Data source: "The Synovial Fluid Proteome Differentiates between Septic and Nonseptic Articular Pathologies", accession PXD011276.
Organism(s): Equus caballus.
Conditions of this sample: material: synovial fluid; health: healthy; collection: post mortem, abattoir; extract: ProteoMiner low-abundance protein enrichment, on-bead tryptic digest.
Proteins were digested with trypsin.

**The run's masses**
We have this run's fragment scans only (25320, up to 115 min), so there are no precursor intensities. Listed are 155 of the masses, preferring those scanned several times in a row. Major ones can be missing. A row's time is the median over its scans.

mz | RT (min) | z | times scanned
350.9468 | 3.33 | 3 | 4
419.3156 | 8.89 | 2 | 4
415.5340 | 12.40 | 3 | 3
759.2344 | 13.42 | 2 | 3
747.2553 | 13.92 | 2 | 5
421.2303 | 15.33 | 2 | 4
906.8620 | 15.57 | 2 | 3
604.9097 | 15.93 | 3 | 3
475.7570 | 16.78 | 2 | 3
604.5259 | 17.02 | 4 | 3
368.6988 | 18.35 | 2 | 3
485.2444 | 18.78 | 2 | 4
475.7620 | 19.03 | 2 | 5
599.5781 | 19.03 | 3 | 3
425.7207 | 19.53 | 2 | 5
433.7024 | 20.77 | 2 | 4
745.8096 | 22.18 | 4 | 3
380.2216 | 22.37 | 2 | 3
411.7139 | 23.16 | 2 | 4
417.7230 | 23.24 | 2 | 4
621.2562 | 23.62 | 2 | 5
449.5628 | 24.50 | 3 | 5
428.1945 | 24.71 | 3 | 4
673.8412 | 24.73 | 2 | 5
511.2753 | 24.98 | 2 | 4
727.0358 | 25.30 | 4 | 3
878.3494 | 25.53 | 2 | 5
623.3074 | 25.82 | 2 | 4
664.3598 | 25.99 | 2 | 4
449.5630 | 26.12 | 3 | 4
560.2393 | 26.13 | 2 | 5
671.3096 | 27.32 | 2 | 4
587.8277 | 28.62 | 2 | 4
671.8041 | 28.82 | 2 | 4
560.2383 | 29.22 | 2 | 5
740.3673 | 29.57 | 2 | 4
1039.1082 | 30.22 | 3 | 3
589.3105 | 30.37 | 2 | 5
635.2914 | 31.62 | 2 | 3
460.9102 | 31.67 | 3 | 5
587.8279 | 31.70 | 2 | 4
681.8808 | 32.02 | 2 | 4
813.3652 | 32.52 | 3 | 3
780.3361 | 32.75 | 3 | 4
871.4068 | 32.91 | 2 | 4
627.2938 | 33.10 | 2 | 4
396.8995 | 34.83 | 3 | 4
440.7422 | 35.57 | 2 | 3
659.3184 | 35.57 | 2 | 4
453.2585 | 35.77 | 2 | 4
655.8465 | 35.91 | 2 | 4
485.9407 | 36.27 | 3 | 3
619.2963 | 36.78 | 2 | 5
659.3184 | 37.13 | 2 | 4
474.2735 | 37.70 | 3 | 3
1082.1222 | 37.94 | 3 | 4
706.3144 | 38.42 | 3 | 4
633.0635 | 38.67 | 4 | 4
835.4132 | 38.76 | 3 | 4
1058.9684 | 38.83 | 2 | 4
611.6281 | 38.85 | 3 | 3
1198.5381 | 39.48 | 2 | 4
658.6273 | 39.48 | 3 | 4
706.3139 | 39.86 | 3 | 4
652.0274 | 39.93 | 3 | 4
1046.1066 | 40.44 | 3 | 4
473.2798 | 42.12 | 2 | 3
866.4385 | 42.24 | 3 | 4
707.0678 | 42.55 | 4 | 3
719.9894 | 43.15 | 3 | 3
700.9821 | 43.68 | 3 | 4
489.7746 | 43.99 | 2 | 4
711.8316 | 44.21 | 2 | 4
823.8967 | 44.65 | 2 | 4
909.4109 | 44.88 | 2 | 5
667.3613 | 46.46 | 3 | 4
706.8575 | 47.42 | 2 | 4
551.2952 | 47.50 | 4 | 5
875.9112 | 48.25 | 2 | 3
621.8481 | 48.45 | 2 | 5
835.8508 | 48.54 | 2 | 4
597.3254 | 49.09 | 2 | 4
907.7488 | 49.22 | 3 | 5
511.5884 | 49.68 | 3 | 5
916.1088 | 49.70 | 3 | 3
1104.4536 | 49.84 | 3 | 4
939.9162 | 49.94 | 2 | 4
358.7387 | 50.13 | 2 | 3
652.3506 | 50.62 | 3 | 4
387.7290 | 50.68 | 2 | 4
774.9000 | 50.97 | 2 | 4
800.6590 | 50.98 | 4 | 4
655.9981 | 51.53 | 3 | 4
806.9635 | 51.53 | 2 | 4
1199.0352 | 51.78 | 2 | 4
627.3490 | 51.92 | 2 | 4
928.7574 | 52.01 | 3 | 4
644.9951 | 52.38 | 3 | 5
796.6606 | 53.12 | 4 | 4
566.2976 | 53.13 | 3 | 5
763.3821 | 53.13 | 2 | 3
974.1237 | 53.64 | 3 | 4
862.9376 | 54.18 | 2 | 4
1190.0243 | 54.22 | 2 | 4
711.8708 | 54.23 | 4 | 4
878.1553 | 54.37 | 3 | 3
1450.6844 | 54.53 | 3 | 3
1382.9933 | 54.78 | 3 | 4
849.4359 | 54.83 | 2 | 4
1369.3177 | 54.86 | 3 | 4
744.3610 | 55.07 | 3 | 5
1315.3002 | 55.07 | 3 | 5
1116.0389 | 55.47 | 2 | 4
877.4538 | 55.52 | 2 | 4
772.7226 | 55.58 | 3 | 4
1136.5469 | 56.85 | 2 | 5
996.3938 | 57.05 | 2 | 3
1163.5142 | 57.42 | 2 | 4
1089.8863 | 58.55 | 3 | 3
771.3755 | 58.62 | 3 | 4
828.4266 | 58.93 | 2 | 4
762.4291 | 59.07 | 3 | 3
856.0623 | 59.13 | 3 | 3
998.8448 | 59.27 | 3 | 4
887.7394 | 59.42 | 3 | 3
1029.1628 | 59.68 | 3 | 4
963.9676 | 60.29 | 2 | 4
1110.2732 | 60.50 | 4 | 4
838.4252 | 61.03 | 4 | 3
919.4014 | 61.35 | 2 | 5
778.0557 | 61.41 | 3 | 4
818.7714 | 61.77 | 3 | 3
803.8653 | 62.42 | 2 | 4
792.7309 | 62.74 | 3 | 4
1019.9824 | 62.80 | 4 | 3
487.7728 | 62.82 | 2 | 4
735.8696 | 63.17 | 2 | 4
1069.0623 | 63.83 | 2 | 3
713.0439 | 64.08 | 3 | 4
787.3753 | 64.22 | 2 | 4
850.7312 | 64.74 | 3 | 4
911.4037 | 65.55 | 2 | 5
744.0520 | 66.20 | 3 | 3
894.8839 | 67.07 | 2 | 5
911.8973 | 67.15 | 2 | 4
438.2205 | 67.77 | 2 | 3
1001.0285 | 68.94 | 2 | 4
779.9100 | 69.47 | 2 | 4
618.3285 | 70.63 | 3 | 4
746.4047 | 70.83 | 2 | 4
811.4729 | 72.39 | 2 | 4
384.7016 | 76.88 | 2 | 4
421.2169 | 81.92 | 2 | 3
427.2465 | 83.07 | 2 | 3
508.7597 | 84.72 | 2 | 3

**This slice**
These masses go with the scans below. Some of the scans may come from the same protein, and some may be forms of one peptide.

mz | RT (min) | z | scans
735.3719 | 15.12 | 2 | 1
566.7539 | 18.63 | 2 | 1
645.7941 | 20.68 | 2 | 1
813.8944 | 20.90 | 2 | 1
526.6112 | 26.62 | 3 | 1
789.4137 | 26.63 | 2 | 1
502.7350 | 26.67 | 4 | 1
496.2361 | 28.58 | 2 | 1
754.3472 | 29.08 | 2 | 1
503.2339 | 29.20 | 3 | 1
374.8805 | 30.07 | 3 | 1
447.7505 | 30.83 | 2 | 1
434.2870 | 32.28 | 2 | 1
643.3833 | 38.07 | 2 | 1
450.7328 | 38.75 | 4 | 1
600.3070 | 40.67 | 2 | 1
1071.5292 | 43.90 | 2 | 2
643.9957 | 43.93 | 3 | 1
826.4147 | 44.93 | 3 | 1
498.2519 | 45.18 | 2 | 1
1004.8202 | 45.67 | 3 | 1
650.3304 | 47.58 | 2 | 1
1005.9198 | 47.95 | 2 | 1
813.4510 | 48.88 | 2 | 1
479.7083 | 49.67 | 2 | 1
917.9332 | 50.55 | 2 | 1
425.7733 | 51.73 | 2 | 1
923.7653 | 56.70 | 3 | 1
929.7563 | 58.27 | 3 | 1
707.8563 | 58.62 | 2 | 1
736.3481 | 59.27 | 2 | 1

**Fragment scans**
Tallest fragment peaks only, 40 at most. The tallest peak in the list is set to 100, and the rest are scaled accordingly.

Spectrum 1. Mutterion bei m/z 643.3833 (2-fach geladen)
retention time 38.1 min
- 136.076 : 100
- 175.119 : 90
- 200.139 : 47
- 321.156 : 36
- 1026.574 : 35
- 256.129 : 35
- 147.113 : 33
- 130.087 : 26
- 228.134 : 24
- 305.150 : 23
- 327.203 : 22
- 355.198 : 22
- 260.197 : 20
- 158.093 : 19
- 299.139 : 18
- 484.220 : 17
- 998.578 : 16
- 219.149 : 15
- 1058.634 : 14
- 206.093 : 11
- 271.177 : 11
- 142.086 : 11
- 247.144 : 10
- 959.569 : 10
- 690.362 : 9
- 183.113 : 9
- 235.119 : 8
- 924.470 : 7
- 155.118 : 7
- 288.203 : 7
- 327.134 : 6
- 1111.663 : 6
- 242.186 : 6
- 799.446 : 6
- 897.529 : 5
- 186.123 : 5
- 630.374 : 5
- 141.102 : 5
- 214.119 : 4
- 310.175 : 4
Peptide call: NLVFRPVAELK
Estimated confidence: almost certain
Other contenders: none
Protein: ATP-dependent 6-phosphofructokinase (PFKP, A0A3Q2H4G7)
Ions assigned: a(2) = 200.139 | b(9) = 1026.574 | y(1) = 147.113 | y(1)-NH3 = 130.087 | b(2) = 228.134 | b(3) = 327.203 | y(2) = 260.197 | a(9) = 998.578 | y(9) = 1058.634 | y(8) = 959.569 | y(2)-H2O = 242.186 | b(8) = 897.529 | b(5) = 630.374 | b(3)-NH3 = 310.175

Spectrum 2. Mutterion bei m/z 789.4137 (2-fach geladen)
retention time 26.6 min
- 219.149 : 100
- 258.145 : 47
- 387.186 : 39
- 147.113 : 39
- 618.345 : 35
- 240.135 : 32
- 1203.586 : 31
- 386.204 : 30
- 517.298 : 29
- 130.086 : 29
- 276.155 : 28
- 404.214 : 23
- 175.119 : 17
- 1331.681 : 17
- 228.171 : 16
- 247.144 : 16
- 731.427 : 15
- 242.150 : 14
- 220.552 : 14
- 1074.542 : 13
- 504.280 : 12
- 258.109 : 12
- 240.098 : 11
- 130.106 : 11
Peptide call: FVKEDNNLTLQEK
Estimated confidence: almost certain
Other contenders: none
Protein: Ras GTPase-activating-like protein IQGAP1 (IQGAP1, A0A3Q2HXB2)
Ions assigned: a(2) = 219.149 | y(2)-H2O = 258.145 | y(3)-NH3 = 387.186 | y(1) = 147.113 | y(5) = 618.345 | y(10) = 1203.586 | y(3)-H2O = 386.204 | y(4) = 517.298 | y(1)-NH3 = 130.086 | y(2) = 276.155 | y(3) = 404.214 | y(11) = 1331.681 | int. VK = 228.171 | b(2) = 247.144 | y(6) = 731.427 | int. LQ = 242.150 | y(9) = 1074.542 | b(4) = 504.280 | int. QE = 258.109 | int. QE-H2O = 240.098

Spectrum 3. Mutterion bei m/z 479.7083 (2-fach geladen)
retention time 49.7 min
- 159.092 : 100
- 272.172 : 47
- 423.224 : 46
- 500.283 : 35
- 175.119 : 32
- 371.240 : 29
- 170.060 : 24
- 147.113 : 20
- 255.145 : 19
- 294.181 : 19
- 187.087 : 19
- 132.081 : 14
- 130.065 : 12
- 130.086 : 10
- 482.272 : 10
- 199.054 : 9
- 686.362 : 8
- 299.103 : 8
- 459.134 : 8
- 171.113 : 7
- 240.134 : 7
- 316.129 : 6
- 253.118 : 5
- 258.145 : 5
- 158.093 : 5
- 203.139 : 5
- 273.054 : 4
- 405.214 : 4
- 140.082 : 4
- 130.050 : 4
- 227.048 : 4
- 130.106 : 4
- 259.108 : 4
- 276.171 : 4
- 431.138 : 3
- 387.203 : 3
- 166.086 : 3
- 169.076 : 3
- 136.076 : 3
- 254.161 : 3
Peptide call: C[+39.9949]EWEVPR
Estimated confidence: more likely than not
Other contenders: none
Protein: Sushi domain-containing protein (LOC106783161, F6YWC0), if the peptide is right
Ions assigned: Imm-W = 159.092 | y(2) = 272.172 | y(4) = 500.283 | y(1) = 175.119 | y(3) = 371.240 | y(2)-NH3 = 255.145 | y(4)-H2O = 482.272 | y(5) = 686.362 | b(3) = 459.134 | int. EW = 316.129 | y(1)-NH3 = 158.093 | b(2) = 273.054 | a(3) = 431.138 | y(2)-H2O = 254.161

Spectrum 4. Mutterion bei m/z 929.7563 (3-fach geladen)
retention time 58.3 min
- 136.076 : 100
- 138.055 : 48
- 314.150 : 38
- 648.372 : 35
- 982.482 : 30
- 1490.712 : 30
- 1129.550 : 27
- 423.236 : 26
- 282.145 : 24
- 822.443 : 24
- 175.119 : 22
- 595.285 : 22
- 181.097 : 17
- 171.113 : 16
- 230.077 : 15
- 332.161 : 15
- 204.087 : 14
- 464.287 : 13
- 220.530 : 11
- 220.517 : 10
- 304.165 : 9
Peptide call: NDSESSGVLYSSAPTYFC[+57.0215]GQTLTFR
Estimated confidence: highly likely
Other contenders: none
Protein: Cytokine receptor-like factor 3 (CRLF3, F7E2C7)
Ions assigned: Imm-Y = 136.076 | y(8) = 982.482 | y(12) = 1490.712 | y(9) = 1129.550 | y(3) = 423.236 | y(7) = 822.443 | y(1) = 175.119 | b(2) = 230.077

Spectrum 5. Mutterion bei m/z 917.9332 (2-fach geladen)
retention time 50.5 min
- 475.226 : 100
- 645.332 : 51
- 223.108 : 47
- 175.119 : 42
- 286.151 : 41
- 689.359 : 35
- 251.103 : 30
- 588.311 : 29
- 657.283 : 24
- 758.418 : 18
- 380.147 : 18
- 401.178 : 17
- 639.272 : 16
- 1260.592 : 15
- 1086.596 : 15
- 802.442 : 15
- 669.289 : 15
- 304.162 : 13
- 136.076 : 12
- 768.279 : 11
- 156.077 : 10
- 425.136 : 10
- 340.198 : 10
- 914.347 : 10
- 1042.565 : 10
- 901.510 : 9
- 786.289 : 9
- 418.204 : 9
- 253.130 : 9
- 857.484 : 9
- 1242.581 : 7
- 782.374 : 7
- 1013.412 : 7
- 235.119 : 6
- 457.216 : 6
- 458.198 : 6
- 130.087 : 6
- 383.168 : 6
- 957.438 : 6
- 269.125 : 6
Peptide call: no confident match

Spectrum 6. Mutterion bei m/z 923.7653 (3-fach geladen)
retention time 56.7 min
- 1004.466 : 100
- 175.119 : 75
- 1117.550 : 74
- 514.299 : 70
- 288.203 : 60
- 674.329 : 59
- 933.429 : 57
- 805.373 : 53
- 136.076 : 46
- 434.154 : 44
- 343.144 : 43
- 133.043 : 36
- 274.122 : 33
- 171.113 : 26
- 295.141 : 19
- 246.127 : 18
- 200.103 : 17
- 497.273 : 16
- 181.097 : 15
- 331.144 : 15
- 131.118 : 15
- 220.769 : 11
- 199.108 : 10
Peptide call: IC[+57.0215]C[+57.0215]IGAGYVGGPTC[+57.0215]SVIAQMC[+57.0215]PEIR
Estimated confidence: highly likely
Other contenders: none
Protein: UDP-glucose 6-dehydrogenase (UGDH, A0A3Q2HZR9)
Ions assigned: y(8) = 1004.466 | y(1) = 175.119 | y(9) = 1117.550 | y(4) = 514.299 | y(2) = 288.203 | y(5) = 674.329 | y(7) = 933.429 | y(6) = 805.373 | Imm-Y = 136.076 | b(3) = 434.154 | Imm-C(cam) = 133.043 | b(2) = 274.122 | int. IG = 171.113 | a(2) = 246.127 | int. AQ = 200.103 | y(4)-NH3 = 497.273 | int. PT-H2O = 181.097 | int. C[+57.0215]IG = 331.144 | int. PT = 199.108

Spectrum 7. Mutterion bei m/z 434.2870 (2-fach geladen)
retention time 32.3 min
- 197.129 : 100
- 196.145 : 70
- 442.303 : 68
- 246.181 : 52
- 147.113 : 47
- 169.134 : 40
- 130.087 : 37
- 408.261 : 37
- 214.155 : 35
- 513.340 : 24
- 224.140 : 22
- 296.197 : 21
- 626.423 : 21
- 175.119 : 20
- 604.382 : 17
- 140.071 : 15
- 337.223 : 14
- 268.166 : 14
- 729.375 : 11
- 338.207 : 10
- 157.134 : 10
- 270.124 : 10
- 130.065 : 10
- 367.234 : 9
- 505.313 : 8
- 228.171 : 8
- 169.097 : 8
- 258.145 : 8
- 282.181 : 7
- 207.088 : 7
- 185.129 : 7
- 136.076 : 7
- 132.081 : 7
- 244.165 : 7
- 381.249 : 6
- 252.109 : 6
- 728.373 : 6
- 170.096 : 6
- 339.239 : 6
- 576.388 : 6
Peptide call: QILAPVVK
Estimated confidence: about even
Other contenders: QLLAPVVK (about even)
Mass alone cannot separate the I and L versions.
Protein: Ras GTPase-activating-like protein IQGAP1 (IQGAP1, A0A3Q2HXB2)
Ions assigned (first sequence): int. PV = 197.129 | y(4) = 442.303 | y(2) = 246.181 | y(1) = 147.113 | int. PV-CO = 169.134 | y(1)-NH3 = 130.087 | b(4)-H2O = 408.261 | a(2) = 214.155 | y(5) = 513.340 | b(2)-H2O = 224.140 | int. PVV = 296.197 | y(6) = 626.423 | b(6)-H2O = 604.382 | b(3)-H2O = 337.223 | int. APV = 268.166 | b(3)-NH3 = 338.207 | int. LA-CO = 157.134 | int. APVV = 367.234 | b(5)-H2O = 505.313 | y(2)-H2O = 228.171 | int. AP = 169.097 | int. LAP = 282.181 | int. LA = 185.129 | int. LAPV = 381.249

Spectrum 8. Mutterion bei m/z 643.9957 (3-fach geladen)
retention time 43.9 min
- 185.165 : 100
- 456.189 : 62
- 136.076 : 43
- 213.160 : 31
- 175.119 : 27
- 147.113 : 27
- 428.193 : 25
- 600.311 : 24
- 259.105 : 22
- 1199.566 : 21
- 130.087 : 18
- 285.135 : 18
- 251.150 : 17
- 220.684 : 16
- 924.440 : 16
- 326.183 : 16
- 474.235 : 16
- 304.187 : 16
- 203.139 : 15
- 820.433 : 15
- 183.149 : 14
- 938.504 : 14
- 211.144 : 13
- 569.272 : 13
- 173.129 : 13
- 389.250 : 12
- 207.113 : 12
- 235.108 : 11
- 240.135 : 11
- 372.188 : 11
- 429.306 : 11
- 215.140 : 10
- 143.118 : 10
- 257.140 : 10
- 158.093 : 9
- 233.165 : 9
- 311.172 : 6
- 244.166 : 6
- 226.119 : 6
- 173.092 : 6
Peptide call: IVFSGNLFQYQEDNKK
Estimated confidence: highly likely
Other contenders: none
Protein: Protein Niban 2 (NIBAN2, A0A9L0TT21)
Ions assigned: a(2) = 185.165 | Imm-Y = 136.076 | b(2) = 213.160 | y(1) = 147.113 | b(6)-H2O = 600.311 | int. SGN = 259.105 | y(9) = 1199.566 | y(1)-NH3 = 130.087 | y(7) = 924.440 | y(3) = 389.250 | int. FS-CO = 207.113 | int. FS = 235.108 | y(6)-H2O++ = 372.188

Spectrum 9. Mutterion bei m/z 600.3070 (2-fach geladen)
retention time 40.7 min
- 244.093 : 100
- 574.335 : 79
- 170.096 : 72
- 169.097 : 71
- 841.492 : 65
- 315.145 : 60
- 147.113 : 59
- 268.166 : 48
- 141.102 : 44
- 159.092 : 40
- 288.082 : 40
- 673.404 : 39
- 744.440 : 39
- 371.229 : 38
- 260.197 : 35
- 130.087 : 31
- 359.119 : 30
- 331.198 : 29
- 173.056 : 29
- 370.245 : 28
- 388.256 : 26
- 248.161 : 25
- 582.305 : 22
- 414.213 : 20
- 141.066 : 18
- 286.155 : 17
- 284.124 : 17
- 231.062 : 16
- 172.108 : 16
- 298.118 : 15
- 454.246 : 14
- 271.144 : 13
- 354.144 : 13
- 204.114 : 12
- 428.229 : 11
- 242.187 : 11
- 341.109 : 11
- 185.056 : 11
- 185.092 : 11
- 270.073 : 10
Peptide call: AGDDPAVWQLK
Estimated confidence: almost certain
Other contenders: none
Protein: Talin 1 (TLN1, A0A9L0T6A2)
Ions assigned: b(3) = 244.093 | y(4) = 574.335 | int. PA = 169.097 | y(7) = 841.492 | int. WQ = 315.145 | y(1) = 147.113 | int. PAV = 268.166 | int. PA-CO = 141.102 | Imm-W = 159.092 | int. GDD = 288.082 | y(5) = 673.404 | y(6) = 744.440 | y(3)-NH3 = 371.229 | y(2) = 260.197 | y(1)-NH3 = 130.087 | b(4) = 359.119 | int. GD = 173.056 | y(3)-H2O = 370.245 | y(3) = 388.256 | int. PAVWQ = 582.305 | int. VWQ = 414.213 | int. VW = 286.155 | int. DPA = 284.124 | int. DD = 231.062 | int. PAVW = 454.246 | int. WQL = 428.229 | y(2)-H2O = 242.187 | b(4)-H2O = 341.109

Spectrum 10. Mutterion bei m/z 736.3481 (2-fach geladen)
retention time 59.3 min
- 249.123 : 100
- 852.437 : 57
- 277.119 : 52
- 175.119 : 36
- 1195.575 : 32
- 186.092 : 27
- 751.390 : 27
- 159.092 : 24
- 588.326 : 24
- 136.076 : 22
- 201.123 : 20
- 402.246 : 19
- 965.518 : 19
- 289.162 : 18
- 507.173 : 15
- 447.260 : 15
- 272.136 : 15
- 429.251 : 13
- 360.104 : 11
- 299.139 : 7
Peptide call: FEDDITYWLNR
Estimated confidence: almost certain
Other contenders: none
Protein: ECRG4 augurin (A0A9L0SGK4)
Ions assigned: a(2) = 249.123 | y(6) = 852.437 | b(2) = 277.119 | y(1) = 175.119 | y(9) = 1195.575 | y(5) = 751.390 | Imm-W = 159.092 | y(4) = 588.326 | Imm-Y = 136.076 | y(3) = 402.246 | y(7) = 965.518 | y(2) = 289.162 | b(4) = 507.173 | y(2)-NH3 = 272.136 | int. EDD = 360.104

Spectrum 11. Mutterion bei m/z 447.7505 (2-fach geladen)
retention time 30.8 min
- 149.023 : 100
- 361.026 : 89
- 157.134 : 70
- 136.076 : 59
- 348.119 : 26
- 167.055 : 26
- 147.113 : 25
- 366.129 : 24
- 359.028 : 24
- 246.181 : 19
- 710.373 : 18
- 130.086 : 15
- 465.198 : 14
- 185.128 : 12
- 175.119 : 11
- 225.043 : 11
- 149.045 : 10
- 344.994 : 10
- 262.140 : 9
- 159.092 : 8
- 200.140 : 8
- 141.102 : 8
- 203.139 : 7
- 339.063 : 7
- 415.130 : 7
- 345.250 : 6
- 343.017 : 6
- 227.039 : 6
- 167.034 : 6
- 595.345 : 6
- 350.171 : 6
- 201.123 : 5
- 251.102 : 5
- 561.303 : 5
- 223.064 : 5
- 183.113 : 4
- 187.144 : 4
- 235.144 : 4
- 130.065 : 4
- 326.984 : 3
Peptide call: ALDSYVVK
Estimated confidence: almost certain
Other contenders: none
Protein: ATP-dependent RNA helicase (DDX1, A0A5F5PUY6)
Ions assigned: a(2) = 157.134 | Imm-Y = 136.076 | int. DSY-H2O = 348.119 | y(1) = 147.113 | int. DSY = 366.129 | y(2) = 246.181 | y(6) = 710.373 | y(1)-NH3 = 130.086 | int. DSYV = 465.198 | b(2) = 185.128 | y(3) = 345.250 | y(5) = 595.345 | int. SYV = 350.171

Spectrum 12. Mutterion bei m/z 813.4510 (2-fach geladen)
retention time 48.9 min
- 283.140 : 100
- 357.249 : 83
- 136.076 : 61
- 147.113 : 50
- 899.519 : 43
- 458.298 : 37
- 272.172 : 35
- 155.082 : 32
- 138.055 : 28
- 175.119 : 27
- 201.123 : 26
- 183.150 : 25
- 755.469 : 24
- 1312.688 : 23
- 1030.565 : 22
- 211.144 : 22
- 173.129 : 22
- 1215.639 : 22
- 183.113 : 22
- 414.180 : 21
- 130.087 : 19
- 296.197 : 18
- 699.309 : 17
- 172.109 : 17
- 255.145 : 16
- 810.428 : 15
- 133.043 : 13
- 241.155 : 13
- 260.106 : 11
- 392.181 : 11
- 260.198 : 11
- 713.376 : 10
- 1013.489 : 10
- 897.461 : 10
Peptide call: ISLPGQMSGPSITPLK
Estimated confidence: almost certain
Other contenders: none
Protein: Golgi reassembly stacking protein 2 (GORASP2, F7BBI4)
Ions assigned: int. PGQ = 283.140 | y(3) = 357.249 | y(1) = 147.113 | y(9) = 899.519 | y(4) = 458.298 | int. PG = 155.082 | b(2) = 201.123 | int. LP-CO = 183.150 | y(7) = 755.469 | y(13) = 1312.688 | y(10) = 1030.565 | int. LP = 211.144 | a(2) = 173.129 | y(12) = 1215.639 | b(2)-H2O = 183.113 | int. PGQM = 414.180 | y(1)-NH3 = 130.087 | b(3)-H2O = 296.197 | int. QM = 260.106 | y(2) = 260.198

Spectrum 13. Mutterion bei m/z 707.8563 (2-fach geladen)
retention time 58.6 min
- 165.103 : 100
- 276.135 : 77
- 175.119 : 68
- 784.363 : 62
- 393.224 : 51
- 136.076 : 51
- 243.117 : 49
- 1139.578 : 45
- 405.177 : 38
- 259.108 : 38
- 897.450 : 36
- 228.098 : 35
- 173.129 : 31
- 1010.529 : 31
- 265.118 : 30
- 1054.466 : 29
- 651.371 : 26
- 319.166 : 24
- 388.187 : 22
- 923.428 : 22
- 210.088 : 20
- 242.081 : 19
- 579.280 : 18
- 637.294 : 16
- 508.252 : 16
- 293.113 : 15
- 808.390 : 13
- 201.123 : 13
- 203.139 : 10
Peptide call: FQELIFEDFAR
Estimated confidence: almost certain
Other contenders: none
Protein: Protein Niban 2 (NIBAN2, A0A9L0TT21)
Ions assigned: b(2) = 276.135 | y(1) = 175.119 | y(6) = 784.363 | y(3) = 393.224 | y(9) = 1139.578 | b(3) = 405.177 | b(2)-NH3 = 259.108 | y(7) = 897.450 | y(8) = 1010.529 | y(5) = 637.294 | y(4) = 508.252

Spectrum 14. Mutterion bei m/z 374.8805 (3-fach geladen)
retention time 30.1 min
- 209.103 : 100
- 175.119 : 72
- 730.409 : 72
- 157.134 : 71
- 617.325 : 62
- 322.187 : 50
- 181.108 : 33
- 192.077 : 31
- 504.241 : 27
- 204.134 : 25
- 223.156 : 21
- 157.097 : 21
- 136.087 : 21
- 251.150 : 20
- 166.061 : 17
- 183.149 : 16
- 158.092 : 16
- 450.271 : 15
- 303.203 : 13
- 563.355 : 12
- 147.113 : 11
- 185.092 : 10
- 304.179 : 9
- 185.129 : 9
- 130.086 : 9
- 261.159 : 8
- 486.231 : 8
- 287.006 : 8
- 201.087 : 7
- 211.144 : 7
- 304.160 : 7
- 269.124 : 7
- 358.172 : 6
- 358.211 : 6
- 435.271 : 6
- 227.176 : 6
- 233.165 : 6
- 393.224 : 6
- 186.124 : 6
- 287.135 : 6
Peptide call: ALAHLLEAER
Estimated confidence: almost certain
Other contenders: none
Protein: Proprotein convertase subtilisin/kexin type 1 inhibitor (PCSK1N, A0A3Q2HJY4)
Ions assigned: int. AH = 209.103 | y(1) = 175.119 | y(6) = 730.409 | a(2) = 157.134 | y(5) = 617.325 | int. LAH = 322.187 | int. AH-CO = 181.108 | y(4) = 504.241 | int. HL-CO = 223.156 | int. HL = 251.150 | y(1)-NH3 = 158.092 | b(2) = 185.129 | y(4)-H2O = 486.231 | int. EA = 201.087 | y(2) = 304.160 | y(3)-NH3 = 358.172 | int. LAHL = 435.271 | int. LL = 227.176 | b(4) = 393.224 | y(2)-NH3 = 287.135

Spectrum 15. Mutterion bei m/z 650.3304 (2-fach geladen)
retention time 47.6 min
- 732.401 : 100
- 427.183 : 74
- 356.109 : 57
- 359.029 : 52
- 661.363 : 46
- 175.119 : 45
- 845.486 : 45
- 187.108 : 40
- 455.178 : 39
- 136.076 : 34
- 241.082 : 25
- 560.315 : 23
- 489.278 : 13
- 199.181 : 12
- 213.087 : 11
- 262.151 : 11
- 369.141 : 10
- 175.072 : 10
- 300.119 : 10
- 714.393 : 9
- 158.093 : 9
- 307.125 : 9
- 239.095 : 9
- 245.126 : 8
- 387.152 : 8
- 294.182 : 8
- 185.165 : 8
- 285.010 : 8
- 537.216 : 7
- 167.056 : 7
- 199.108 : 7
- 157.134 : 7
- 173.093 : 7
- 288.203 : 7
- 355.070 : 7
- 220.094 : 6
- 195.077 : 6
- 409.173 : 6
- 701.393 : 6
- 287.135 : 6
Peptide call: [-17.0265]-QEDVIATANLSR
Estimated confidence: almost certain
Other contenders: none
Protein: Talin 1 (TLN1, A0A9L0T6A2)
Ions assigned: y(7) = 732.401 | a(4) = 427.183 | b(3) = 356.109 | y(6) = 661.363 | y(1) = 175.119 | y(8) = 845.486 | b(4) = 455.178 | b(2) = 241.082 | y(5) = 560.315 | y(4) = 489.278 | a(2) = 213.087 | y(2) = 262.151 | y(7)-H2O = 714.393 | y(1)-NH3 = 158.093 | y(2)-NH3 = 245.126 | int. AT = 173.093 | int. TAN = 287.135

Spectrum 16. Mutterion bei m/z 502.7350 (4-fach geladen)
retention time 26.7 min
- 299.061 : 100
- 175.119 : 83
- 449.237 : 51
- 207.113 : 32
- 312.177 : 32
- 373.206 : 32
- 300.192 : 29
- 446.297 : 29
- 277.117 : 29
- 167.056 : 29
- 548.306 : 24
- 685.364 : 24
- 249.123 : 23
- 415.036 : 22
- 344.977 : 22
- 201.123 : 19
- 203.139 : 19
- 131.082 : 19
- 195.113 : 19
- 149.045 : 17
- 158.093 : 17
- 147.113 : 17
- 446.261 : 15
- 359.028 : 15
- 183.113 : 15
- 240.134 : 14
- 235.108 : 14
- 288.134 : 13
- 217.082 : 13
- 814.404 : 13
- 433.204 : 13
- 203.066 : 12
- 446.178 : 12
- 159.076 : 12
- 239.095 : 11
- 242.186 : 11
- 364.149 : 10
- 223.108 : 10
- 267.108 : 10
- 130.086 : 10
Peptide call: ASFEVSDSEELEHVHHR
Estimated confidence: highly likely
Other contenders: none
Protein: ATP-dependent 6-phosphofructokinase (PFKP, A0A3Q2H4G7)
Ions assigned: y(1) = 175.119 | y(3) = 449.237 | y(2) = 312.177 | y(4) = 548.306 | y(5) = 685.364 | a(2) = 131.082 | y(1)-NH3 = 158.093 | b(3)-H2O = 288.134 | y(6) = 814.404 | b(2) = 159.076 | int. SFE = 364.149

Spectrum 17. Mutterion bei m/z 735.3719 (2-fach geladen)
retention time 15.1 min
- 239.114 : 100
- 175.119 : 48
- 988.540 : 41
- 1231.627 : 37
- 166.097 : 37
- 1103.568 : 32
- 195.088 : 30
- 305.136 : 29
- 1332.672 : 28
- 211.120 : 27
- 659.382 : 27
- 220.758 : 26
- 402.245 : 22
Peptide call: HTQDTVEKENLR
Estimated confidence: almost certain
Other contenders: none
Protein: Proto-oncogene vav (VAV1, F6VK33)
Ions assigned: b(2) = 239.114 | y(1) = 175.119 | y(8) = 988.540 | y(10) = 1231.627 | y(9) = 1103.568 | y(11) = 1332.672 | a(2) = 211.120 | y(5) = 659.382 | y(3) = 402.245

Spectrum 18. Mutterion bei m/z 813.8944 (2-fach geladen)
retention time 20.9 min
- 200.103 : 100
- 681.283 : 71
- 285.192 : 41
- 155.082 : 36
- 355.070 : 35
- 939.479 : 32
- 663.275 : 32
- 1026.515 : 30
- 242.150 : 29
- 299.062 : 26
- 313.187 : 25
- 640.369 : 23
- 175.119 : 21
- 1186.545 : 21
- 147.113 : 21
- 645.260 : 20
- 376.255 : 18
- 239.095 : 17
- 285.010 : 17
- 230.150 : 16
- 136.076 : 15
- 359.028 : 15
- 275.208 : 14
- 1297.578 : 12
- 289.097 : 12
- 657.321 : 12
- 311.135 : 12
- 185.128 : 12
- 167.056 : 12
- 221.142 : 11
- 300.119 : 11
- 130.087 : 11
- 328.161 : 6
Peptide call: AGALQC[+57.0215]SPSDTYTKK
Estimated confidence: almost certain
Other contenders: none
Protein: Talin 1 (TLN1, A0A9L0T6A2)
Ions assigned: b(3) = 200.103 | a(4) = 285.192 | y(8) = 939.479 | y(9) = 1026.515 | int. LQ = 242.150 | b(4) = 313.187 | y(5) = 640.369 | y(10) = 1186.545 | y(1) = 147.113 | y(3) = 376.255 | int. TK = 230.150 | Imm-Y = 136.076 | y(2) = 275.208 | y(11)-NH3 = 1297.578 | int. QC[+57.0215] = 289.097 | int. AL = 185.128 | int. PSD = 300.119 | y(1)-NH3 = 130.087

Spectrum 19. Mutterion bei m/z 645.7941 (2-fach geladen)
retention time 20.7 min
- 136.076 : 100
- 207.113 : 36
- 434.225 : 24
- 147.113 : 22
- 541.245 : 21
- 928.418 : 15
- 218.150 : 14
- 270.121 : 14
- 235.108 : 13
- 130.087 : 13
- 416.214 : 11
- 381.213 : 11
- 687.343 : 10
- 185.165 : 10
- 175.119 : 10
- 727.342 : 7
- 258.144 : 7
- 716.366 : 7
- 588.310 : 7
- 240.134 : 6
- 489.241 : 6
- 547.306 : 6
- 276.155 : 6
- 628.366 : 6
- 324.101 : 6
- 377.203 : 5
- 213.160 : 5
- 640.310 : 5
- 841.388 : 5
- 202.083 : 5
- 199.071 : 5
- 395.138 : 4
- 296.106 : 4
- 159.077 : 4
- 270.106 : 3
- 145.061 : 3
Peptide call: YAQSNSVC[+57.0215]YAK
Estimated confidence: almost certain
Other contenders: none
Protein: Bifunctional purine biosynthesis protein ATIC (ATIC, F7C555)
Ions assigned: Imm-Y = 136.076 | a(2) = 207.113 | y(1) = 147.113 | y(4) = 541.245 | y(8) = 928.418 | y(2) = 218.150 | b(2) = 235.108 | y(1)-NH3 = 130.087 | y(3) = 381.213 | y(6) = 727.342 | int. C[+57.0215]Y = 324.101 | y(5) = 640.310 | y(7) = 841.388 | int. SN = 202.083 | int. C[+57.0215]YA = 395.138 | int. C[+57.0215]Y-CO = 296.106

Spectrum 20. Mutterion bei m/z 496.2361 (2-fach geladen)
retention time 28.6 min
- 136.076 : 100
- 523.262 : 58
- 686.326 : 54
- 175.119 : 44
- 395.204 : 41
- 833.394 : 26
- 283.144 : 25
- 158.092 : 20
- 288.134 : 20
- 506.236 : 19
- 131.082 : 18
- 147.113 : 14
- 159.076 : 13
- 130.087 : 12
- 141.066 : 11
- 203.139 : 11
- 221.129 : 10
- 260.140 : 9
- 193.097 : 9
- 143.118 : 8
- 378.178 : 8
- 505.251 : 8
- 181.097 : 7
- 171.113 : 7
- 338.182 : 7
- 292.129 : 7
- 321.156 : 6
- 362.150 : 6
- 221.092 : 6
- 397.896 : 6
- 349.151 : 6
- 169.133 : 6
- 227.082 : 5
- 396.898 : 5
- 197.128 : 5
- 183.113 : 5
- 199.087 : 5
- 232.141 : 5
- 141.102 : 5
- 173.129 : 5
Peptide call: GTFYQGYR
Estimated confidence: almost certain
Other contenders: none
Protein: Proto-oncogene vav (VAV1, F6VK33)
Ions assigned: Imm-Y = 136.076 | y(4) = 523.262 | y(5) = 686.326 | y(1) = 175.119 | y(3) = 395.204 | y(6) = 833.394 | y(1)-NH3 = 158.092 | b(3)-H2O = 288.134 | y(4)-NH3 = 506.236 | a(2) = 131.082 | b(2) = 159.076 | b(2)-H2O = 141.066 | int. GY-CO = 193.097 | y(3)-NH3 = 378.178 | y(4)-H2O = 505.251 | y(2) = 338.182 | int. YQ = 292.129 | y(2)-NH3 = 321.156 | int. GY = 221.092 | int. YQG = 349.151

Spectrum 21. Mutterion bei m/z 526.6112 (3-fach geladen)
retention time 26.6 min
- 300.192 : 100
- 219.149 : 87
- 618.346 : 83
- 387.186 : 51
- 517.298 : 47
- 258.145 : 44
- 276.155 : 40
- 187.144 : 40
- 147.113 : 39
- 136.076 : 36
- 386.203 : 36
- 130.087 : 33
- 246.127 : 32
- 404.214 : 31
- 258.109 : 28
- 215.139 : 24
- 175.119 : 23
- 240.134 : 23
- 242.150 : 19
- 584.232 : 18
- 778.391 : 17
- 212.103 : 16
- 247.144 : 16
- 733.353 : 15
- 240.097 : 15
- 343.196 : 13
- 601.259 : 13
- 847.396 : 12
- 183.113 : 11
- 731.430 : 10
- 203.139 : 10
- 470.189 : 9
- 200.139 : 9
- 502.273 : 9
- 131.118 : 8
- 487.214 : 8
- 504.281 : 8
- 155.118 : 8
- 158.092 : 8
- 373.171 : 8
The same neutral mass as scan 2, at another charge and at about the same time. The peaks in common include that scan's b(2), b(4), y(1), y(2), y(3), y(4), y(5) and y(6).
Peptide call: FVKEDNNLTLQEK
Estimated confidence: almost certain
Other contenders: none
Protein: Ras GTPase-activating-like protein IQGAP1 (IQGAP1, A0A3Q2HXB2)
Ions assigned: a(2) = 219.149 | y(5) = 618.346 | y(3)-NH3 = 387.186 | y(4) = 517.298 | y(2)-H2O = 258.145 | y(2) = 276.155 | int. LT-CO = 187.144 | y(1) = 147.113 | y(3)-H2O = 386.203 | y(1)-NH3 = 130.087 | y(3) = 404.214 | int. QE = 258.109 | int. LT = 215.139 | int. LQ = 242.150 | b(2) = 247.144 | b(6) = 733.353 | int. QE-H2O = 240.097 | int. TLQ = 343.196 | b(7) = 847.396 | y(6) = 731.430 | int. KEDN = 487.214 | b(4) = 504.281 | int. KED = 373.171

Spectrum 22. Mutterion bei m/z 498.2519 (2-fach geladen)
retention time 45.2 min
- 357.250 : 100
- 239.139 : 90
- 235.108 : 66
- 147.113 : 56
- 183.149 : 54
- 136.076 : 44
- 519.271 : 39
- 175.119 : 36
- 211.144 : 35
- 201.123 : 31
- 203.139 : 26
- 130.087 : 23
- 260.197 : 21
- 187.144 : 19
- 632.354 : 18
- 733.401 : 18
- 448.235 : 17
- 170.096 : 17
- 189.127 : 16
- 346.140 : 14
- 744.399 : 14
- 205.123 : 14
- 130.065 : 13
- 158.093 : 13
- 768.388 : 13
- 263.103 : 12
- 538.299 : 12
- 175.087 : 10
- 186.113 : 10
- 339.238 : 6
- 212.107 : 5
Peptide call: DFTLAMAAR
Estimated confidence: highly likely
Other contenders: none
Protein: Olfactomedin like 3 (OLFML3, A0A5F5PWX1)
Ions assigned: a(2) = 235.108 | y(5) = 519.271 | y(1) = 175.119 | y(6) = 632.354 | y(7) = 733.401 | y(4) = 448.235 | b(3)-H2O = 346.140 | y(1)-NH3 = 158.093 | b(2) = 263.103

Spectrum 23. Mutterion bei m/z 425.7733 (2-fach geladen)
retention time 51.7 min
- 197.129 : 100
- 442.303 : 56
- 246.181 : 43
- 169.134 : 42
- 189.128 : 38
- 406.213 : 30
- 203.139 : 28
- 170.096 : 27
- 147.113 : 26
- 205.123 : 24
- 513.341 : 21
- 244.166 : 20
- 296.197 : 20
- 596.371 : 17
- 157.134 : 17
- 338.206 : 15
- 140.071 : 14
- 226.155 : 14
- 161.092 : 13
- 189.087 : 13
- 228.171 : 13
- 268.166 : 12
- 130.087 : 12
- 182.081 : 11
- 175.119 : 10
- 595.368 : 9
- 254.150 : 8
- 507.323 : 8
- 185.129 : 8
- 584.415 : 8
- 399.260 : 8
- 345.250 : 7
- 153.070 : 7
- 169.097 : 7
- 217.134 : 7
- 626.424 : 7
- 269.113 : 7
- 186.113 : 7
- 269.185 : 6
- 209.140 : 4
Peptide call: [-17.0265]-QILAPVVK
Estimated confidence: about even
Other contenders: [-17.0265]-QLLAPVVK (about even)
Mass alone cannot separate the I and L versions.
Protein: Ras GTPase-activating-like protein IQGAP1 (IQGAP1, A0A3Q2HXB2)
Ions assigned (first sequence): a(2) = 197.129 | y(4) = 442.303 | y(2) = 246.181 | y(1) = 147.113 | y(5) = 513.341 | int. PVV = 296.197 | b(3) = 338.206 | y(2)-H2O = 228.171 | int. APV = 268.166 | y(1)-NH3 = 130.087 | y(3) = 345.250 | y(6) = 626.424

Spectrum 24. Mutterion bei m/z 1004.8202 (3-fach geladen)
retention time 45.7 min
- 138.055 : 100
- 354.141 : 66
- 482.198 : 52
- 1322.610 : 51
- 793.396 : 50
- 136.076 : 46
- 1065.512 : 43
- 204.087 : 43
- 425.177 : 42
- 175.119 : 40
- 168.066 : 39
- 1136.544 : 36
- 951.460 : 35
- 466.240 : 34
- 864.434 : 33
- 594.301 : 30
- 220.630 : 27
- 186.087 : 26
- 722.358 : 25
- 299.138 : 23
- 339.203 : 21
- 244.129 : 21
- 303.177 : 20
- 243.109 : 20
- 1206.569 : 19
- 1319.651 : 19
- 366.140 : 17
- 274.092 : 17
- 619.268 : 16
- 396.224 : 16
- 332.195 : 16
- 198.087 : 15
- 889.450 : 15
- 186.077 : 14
Peptide call: [-17.0265]-QGGQAGPLQKEELQSGVDAANSAAQQYQR
Estimated confidence: almost certain
Other contenders: none
Protein: Ras GTPase-activating-like protein IQGAP1 (IQGAP1, A0A3Q2HXB2)
Ions assigned: b(4) = 354.141 | b(6) = 482.198 | y(12) = 1322.610 | y(6) = 793.396 | Imm-Y = 136.076 | y(9) = 1065.512 | b(5) = 425.177 | y(1) = 175.119 | y(10) = 1136.544 | y(8) = 951.460 | y(3) = 466.240 | y(7) = 864.434 | y(4) = 594.301 | int. GQ = 186.087 | y(5) = 722.358 | int. PLQ = 339.203 | int. SGV = 244.129 | y(2) = 303.177 | int. GGQ = 243.109 | b(12) = 1206.569 | b(13) = 1319.651 | int. GPLQ = 396.224 | a(3) = 198.087

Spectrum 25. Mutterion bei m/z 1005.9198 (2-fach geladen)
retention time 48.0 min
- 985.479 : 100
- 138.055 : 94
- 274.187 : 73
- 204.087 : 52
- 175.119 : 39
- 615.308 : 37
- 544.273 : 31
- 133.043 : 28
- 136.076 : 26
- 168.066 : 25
Peptide call: C[+57.0215]EDGGFTC[+57.0215]VPLC[+57.0215]PEDVR
Estimated confidence: highly likely
Other contenders: none
Protein: CCN family member 5 (CCN5, F7C1T2)
Ions assigned: y(8) = 985.479 | y(2) = 274.187 | y(1) = 175.119 | y(5) = 615.308 | a(1) = 133.043

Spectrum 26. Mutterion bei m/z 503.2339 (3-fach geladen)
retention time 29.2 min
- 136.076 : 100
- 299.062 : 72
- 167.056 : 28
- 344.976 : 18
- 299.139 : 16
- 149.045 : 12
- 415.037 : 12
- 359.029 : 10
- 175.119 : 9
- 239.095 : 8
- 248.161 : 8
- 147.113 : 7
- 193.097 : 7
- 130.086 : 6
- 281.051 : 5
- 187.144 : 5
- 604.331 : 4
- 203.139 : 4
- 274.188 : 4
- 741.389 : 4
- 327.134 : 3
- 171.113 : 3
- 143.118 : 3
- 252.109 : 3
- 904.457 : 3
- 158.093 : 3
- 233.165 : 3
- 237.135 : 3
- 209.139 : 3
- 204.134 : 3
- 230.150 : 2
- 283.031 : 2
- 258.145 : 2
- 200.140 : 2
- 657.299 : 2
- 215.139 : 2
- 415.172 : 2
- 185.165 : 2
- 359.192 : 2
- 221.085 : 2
Peptide call: GGYYYYHNLETK
Estimated confidence: highly likely
Other contenders: none
Protein: Ras GTPase-activating-like protein IQGAP1 (IQGAP1, A0A3Q2HXB2)
Ions assigned: Imm-Y = 136.076 | y(2) = 248.161 | y(1) = 147.113 | y(1)-NH3 = 130.086 | y(5) = 604.331 | y(6) = 741.389 | y(7) = 904.457 | y(4)-NH3++ = 237.135 | y(2)-H2O = 230.150 | int. YHN = 415.172 | y(3)-H2O = 359.192

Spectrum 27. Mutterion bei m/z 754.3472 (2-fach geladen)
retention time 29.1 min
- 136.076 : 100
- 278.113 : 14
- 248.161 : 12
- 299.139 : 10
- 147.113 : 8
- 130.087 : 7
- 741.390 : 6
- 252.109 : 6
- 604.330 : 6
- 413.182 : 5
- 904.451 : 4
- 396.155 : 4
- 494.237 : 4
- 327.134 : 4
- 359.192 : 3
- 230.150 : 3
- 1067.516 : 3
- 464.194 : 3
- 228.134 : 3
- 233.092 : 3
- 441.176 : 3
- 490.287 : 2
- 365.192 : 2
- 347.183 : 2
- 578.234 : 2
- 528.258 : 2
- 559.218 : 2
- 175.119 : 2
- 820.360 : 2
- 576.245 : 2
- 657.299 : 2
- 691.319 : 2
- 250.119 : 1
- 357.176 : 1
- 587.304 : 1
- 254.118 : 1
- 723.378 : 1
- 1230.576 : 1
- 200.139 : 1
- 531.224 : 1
The same neutral mass as scan 26, at another charge and at about the same time. Shared peaks include scan 26's y(1), y(2), y(5), y(6) and y(7).
Peptide call: GGYYYYHNLETK
Estimated confidence: almost certain
Other contenders: none
Protein: Ras GTPase-activating-like protein IQGAP1 (IQGAP1, A0A3Q2HXB2)
Ions assigned: Imm-Y = 136.076 | b(3) = 278.113 | y(2) = 248.161 | int. YY-CO = 299.139 | y(1) = 147.113 | y(1)-NH3 = 130.087 | y(6) = 741.390 | int. HN = 252.109 | y(5) = 604.330 | a(4) = 413.182 | y(7) = 904.451 | int. HNLE = 494.237 | int. YY = 327.134 | y(3)-H2O = 359.192 | y(2)-H2O = 230.150 | y(8) = 1067.516 | int. YYH = 464.194 | int. NL = 228.134 | b(4) = 441.176 | y(4) = 490.287 | int. HNL = 365.192 | int. YYHN = 578.234 | int. YHNL = 528.258 | a(3) = 250.119 | int. NLE = 357.176 | y(5)-NH3 = 587.304 | y(6)-H2O = 723.378 | y(9) = 1230.576 | int. NL-CO = 200.139

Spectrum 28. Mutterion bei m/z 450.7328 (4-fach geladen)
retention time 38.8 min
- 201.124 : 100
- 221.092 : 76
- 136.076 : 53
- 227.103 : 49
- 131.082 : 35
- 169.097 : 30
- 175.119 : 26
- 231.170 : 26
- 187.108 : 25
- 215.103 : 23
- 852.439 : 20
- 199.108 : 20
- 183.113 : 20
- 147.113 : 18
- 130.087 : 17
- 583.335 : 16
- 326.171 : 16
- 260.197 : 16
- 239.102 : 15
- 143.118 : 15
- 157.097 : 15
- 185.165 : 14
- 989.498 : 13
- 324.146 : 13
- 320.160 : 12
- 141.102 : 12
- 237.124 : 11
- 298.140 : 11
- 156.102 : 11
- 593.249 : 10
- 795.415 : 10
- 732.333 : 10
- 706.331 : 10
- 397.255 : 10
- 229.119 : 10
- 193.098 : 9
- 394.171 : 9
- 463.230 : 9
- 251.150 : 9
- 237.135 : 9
Peptide call: VDISAPEVHGPDWHLK
Estimated confidence: almost certain
Other contenders: none
Protein: AHNAK nucleoprotein (AHNAK, A0A3Q2HJF2)
Ions assigned: a(2) = 187.108 | b(2) = 215.103 | y(7) = 852.439 | y(1) = 147.113 | y(1)-NH3 = 130.087 | y(4) = 583.335 | int. PEV = 326.171 | y(2) = 260.197 | y(8) = 989.498 | int. APE = 298.140 | y(6) = 795.415 | y(3) = 397.255 | int. PEVH = 463.230

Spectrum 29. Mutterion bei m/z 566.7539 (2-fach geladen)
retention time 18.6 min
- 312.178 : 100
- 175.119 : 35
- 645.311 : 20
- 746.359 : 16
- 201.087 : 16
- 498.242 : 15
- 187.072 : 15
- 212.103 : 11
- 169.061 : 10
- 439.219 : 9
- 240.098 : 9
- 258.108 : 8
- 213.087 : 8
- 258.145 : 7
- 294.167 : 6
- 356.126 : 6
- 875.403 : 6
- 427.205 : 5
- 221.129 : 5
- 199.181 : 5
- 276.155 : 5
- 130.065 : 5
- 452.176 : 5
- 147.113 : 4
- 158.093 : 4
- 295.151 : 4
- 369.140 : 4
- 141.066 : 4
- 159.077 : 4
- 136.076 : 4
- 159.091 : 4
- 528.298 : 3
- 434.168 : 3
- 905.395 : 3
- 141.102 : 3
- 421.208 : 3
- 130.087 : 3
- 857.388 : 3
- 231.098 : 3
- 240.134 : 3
Peptide call: EGAETFADHR
Estimated confidence: almost certain
Other contenders: none
Protein: Talin 1 (TLN1, A0A9L0T6A2)
Ions assigned: y(2) = 312.178 | y(1) = 175.119 | y(5) = 645.311 | y(6) = 746.359 | int. AE = 201.087 | y(4) = 498.242 | b(2) = 187.072 | b(2)-H2O = 169.061 | b(3)-H2O = 240.098 | b(3) = 258.108 | int. ET-H2O = 213.087 | y(2)-H2O = 294.167 | y(7) = 875.403 | y(3) = 427.205 | y(1)-NH3 = 158.093 | y(2)-NH3 = 295.151 | b(4)-H2O = 369.140 | a(2) = 159.077 | y(7)-H2O = 857.388 | int. ET = 231.098

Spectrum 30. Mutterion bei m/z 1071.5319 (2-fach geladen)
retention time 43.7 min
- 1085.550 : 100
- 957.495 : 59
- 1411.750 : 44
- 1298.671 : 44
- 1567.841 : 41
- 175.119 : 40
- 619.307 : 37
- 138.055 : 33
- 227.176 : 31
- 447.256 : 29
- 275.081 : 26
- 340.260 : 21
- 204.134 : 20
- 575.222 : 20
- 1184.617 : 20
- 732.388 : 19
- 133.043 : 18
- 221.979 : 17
Peptide call: SNC[+57.0215]NVGVINVGAPAAGMNAAVR
Estimated confidence: highly likely
Other contenders: none
Protein: ATP-dependent 6-phosphofructokinase (PFKP, A0A3Q2H4G7)
Ions assigned: y(12) = 1085.550 | y(10) = 957.495 | y(15) = 1411.750 | y(14) = 1298.671 | y(17) = 1567.841 | y(1) = 175.119 | int. NC[+57.0215] = 275.081 | b(5) = 575.222 | y(13) = 1184.617 | Imm-C(cam) = 133.043

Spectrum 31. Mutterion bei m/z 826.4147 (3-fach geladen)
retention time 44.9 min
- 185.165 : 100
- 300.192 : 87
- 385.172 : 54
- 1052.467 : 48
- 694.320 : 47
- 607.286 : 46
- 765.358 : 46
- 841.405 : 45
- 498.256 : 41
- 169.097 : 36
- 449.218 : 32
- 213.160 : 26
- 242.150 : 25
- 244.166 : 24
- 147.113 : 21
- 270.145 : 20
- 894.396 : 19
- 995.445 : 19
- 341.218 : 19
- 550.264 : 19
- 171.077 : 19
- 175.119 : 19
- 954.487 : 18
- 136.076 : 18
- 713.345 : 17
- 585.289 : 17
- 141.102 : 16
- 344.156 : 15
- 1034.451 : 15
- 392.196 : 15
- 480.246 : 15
Peptide call: VIPATDLSQQISTAGTEASGTGNMK
Estimated confidence: highly likely
Other contenders: none
Protein: Alpha-1,4 glucan phosphorylase (PYGL, A0A9L0TSV9)
Ions assigned: a(2) = 185.165 | int. PATD = 385.172 | y(11) = 1052.467 | y(7) = 694.320 | y(6) = 607.286 | y(8) = 765.358 | int. PATDL = 498.256 | int. PA = 169.097 | y(4) = 449.218 | b(2) = 213.160 | int. QI = 242.150 | y(1) = 147.113 | int. PAT = 270.145 | y(9) = 894.396 | y(10) = 995.445 | y(5) = 550.264 | int. PATDLS = 585.289 | int. PA-CO = 141.102 | int. SQQ = 344.156 | y(11)-H2O = 1034.451 | y(3) = 392.196

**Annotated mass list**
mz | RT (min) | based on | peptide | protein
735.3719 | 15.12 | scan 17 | HTQDTVEKENLR | VAV1
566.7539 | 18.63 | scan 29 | EGAETFADHR | TLN1
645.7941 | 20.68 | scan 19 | YAQSNSVC[+57.0215]YAK | ATIC
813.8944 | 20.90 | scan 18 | AGALQC[+57.0215]SPSDTYTKK | TLN1
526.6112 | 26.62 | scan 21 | FVKEDNNLTLQEK | IQGAP1
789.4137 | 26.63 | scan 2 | FVKEDNNLTLQEK | IQGAP1
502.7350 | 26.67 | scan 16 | ASFEVSDSEELEHVHHR | PFKP
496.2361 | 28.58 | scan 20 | GTFYQGYR | VAV1
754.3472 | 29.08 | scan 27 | GGYYYYHNLETK | IQGAP1
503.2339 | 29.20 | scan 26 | GGYYYYHNLETK | IQGAP1
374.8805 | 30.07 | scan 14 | ALAHLLEAER | PCSK1N
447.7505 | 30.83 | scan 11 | ALDSYVVK | DDX1
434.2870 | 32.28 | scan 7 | QILAPVVK (I or L uncertain) | IQGAP1
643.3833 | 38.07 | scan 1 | NLVFRPVAELK | PFKP
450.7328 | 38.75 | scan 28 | VDISAPEVHGPDWHLK | AHNAK
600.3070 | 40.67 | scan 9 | AGDDPAVWQLK | TLN1
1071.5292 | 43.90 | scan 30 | SNC[+57.0215]NVGVINVGAPAAGMNAAVR | PFKP
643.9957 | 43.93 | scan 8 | IVFSGNLFQYQEDNKK | NIBAN2
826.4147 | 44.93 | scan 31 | VIPATDLSQQISTAGTEASGTGNMK | PYGL
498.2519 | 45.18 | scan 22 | DFTLAMAAR | OLFML3
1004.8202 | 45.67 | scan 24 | [-17.0265]-QGGQAGPLQKEELQSGVDAANSAAQQYQR | IQGAP1
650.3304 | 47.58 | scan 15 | [-17.0265]-QEDVIATANLSR | TLN1
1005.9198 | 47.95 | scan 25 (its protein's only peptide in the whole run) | C[+57.0215]EDGGFTC[+57.0215]VPLC[+57.0215]PEDVR | CCN5 (rests on one peptide)
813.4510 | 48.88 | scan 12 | ISLPGQMSGPSITPLK | GORASP2
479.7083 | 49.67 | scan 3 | C[+39.9949]EWEVPR (uncertain) | Sushi domain-containing protein (F6YWC0), if the peptide is right
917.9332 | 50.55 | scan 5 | unassigned | -
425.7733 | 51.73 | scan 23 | [-17.0265]-QILAPVVK (I or L uncertain) | IQGAP1
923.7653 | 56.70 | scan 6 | IC[+57.0215]C[+57.0215]IGAGYVGGPTC[+57.0215]SVIAQMC[+57.0215]PEIR | UGDH
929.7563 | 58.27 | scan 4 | NDSESSGVLYSSAPTYFC[+57.0215]GQTLTFR | CRLF3
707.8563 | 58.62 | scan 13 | FQELIFEDFAR | NIBAN2
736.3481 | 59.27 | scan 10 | FEDDITYWLNR | ECRG4 augurin (A0A9L0SGK4)

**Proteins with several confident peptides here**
- Scans 1, 16 and 30: 3 peptides of ATP-dependent 6-phosphofructokinase (PFKP, A0A3Q2H4G7). These scans cover residues 410-431, 778-788 and 818-834 of its 842 residues.
- Scans 2, 7, 21, 23, 24, 26 and 27: 4 peptides of Ras GTPase-activating-like protein IQGAP1 (IQGAP1, A0A3Q2HXB2). These scans cover residues 551-579, 884-895, 1262-1269 and 1635-1647 of its 1849 residues.
- Scans 8 and 13: 2 peptides of Protein Niban 2 (NIBAN2, A0A9L0TT21). These scans cover residues 94-109 and 544-554 of its 775 residues.
- Scans 9, 15, 18 and 29: 4 peptides of Talin 1 (TLN1, A0A9L0T6A2). These scans cover residues 1934-1948, 2007-2016, 2105-2115 and 2198-2209 of its 2644 residues.
- Scans 17 and 20: 2 peptides of Proto-oncogene vav (VAV1, F6VK33). These scans cover residues 346-357 and 538-545 of its 845 residues.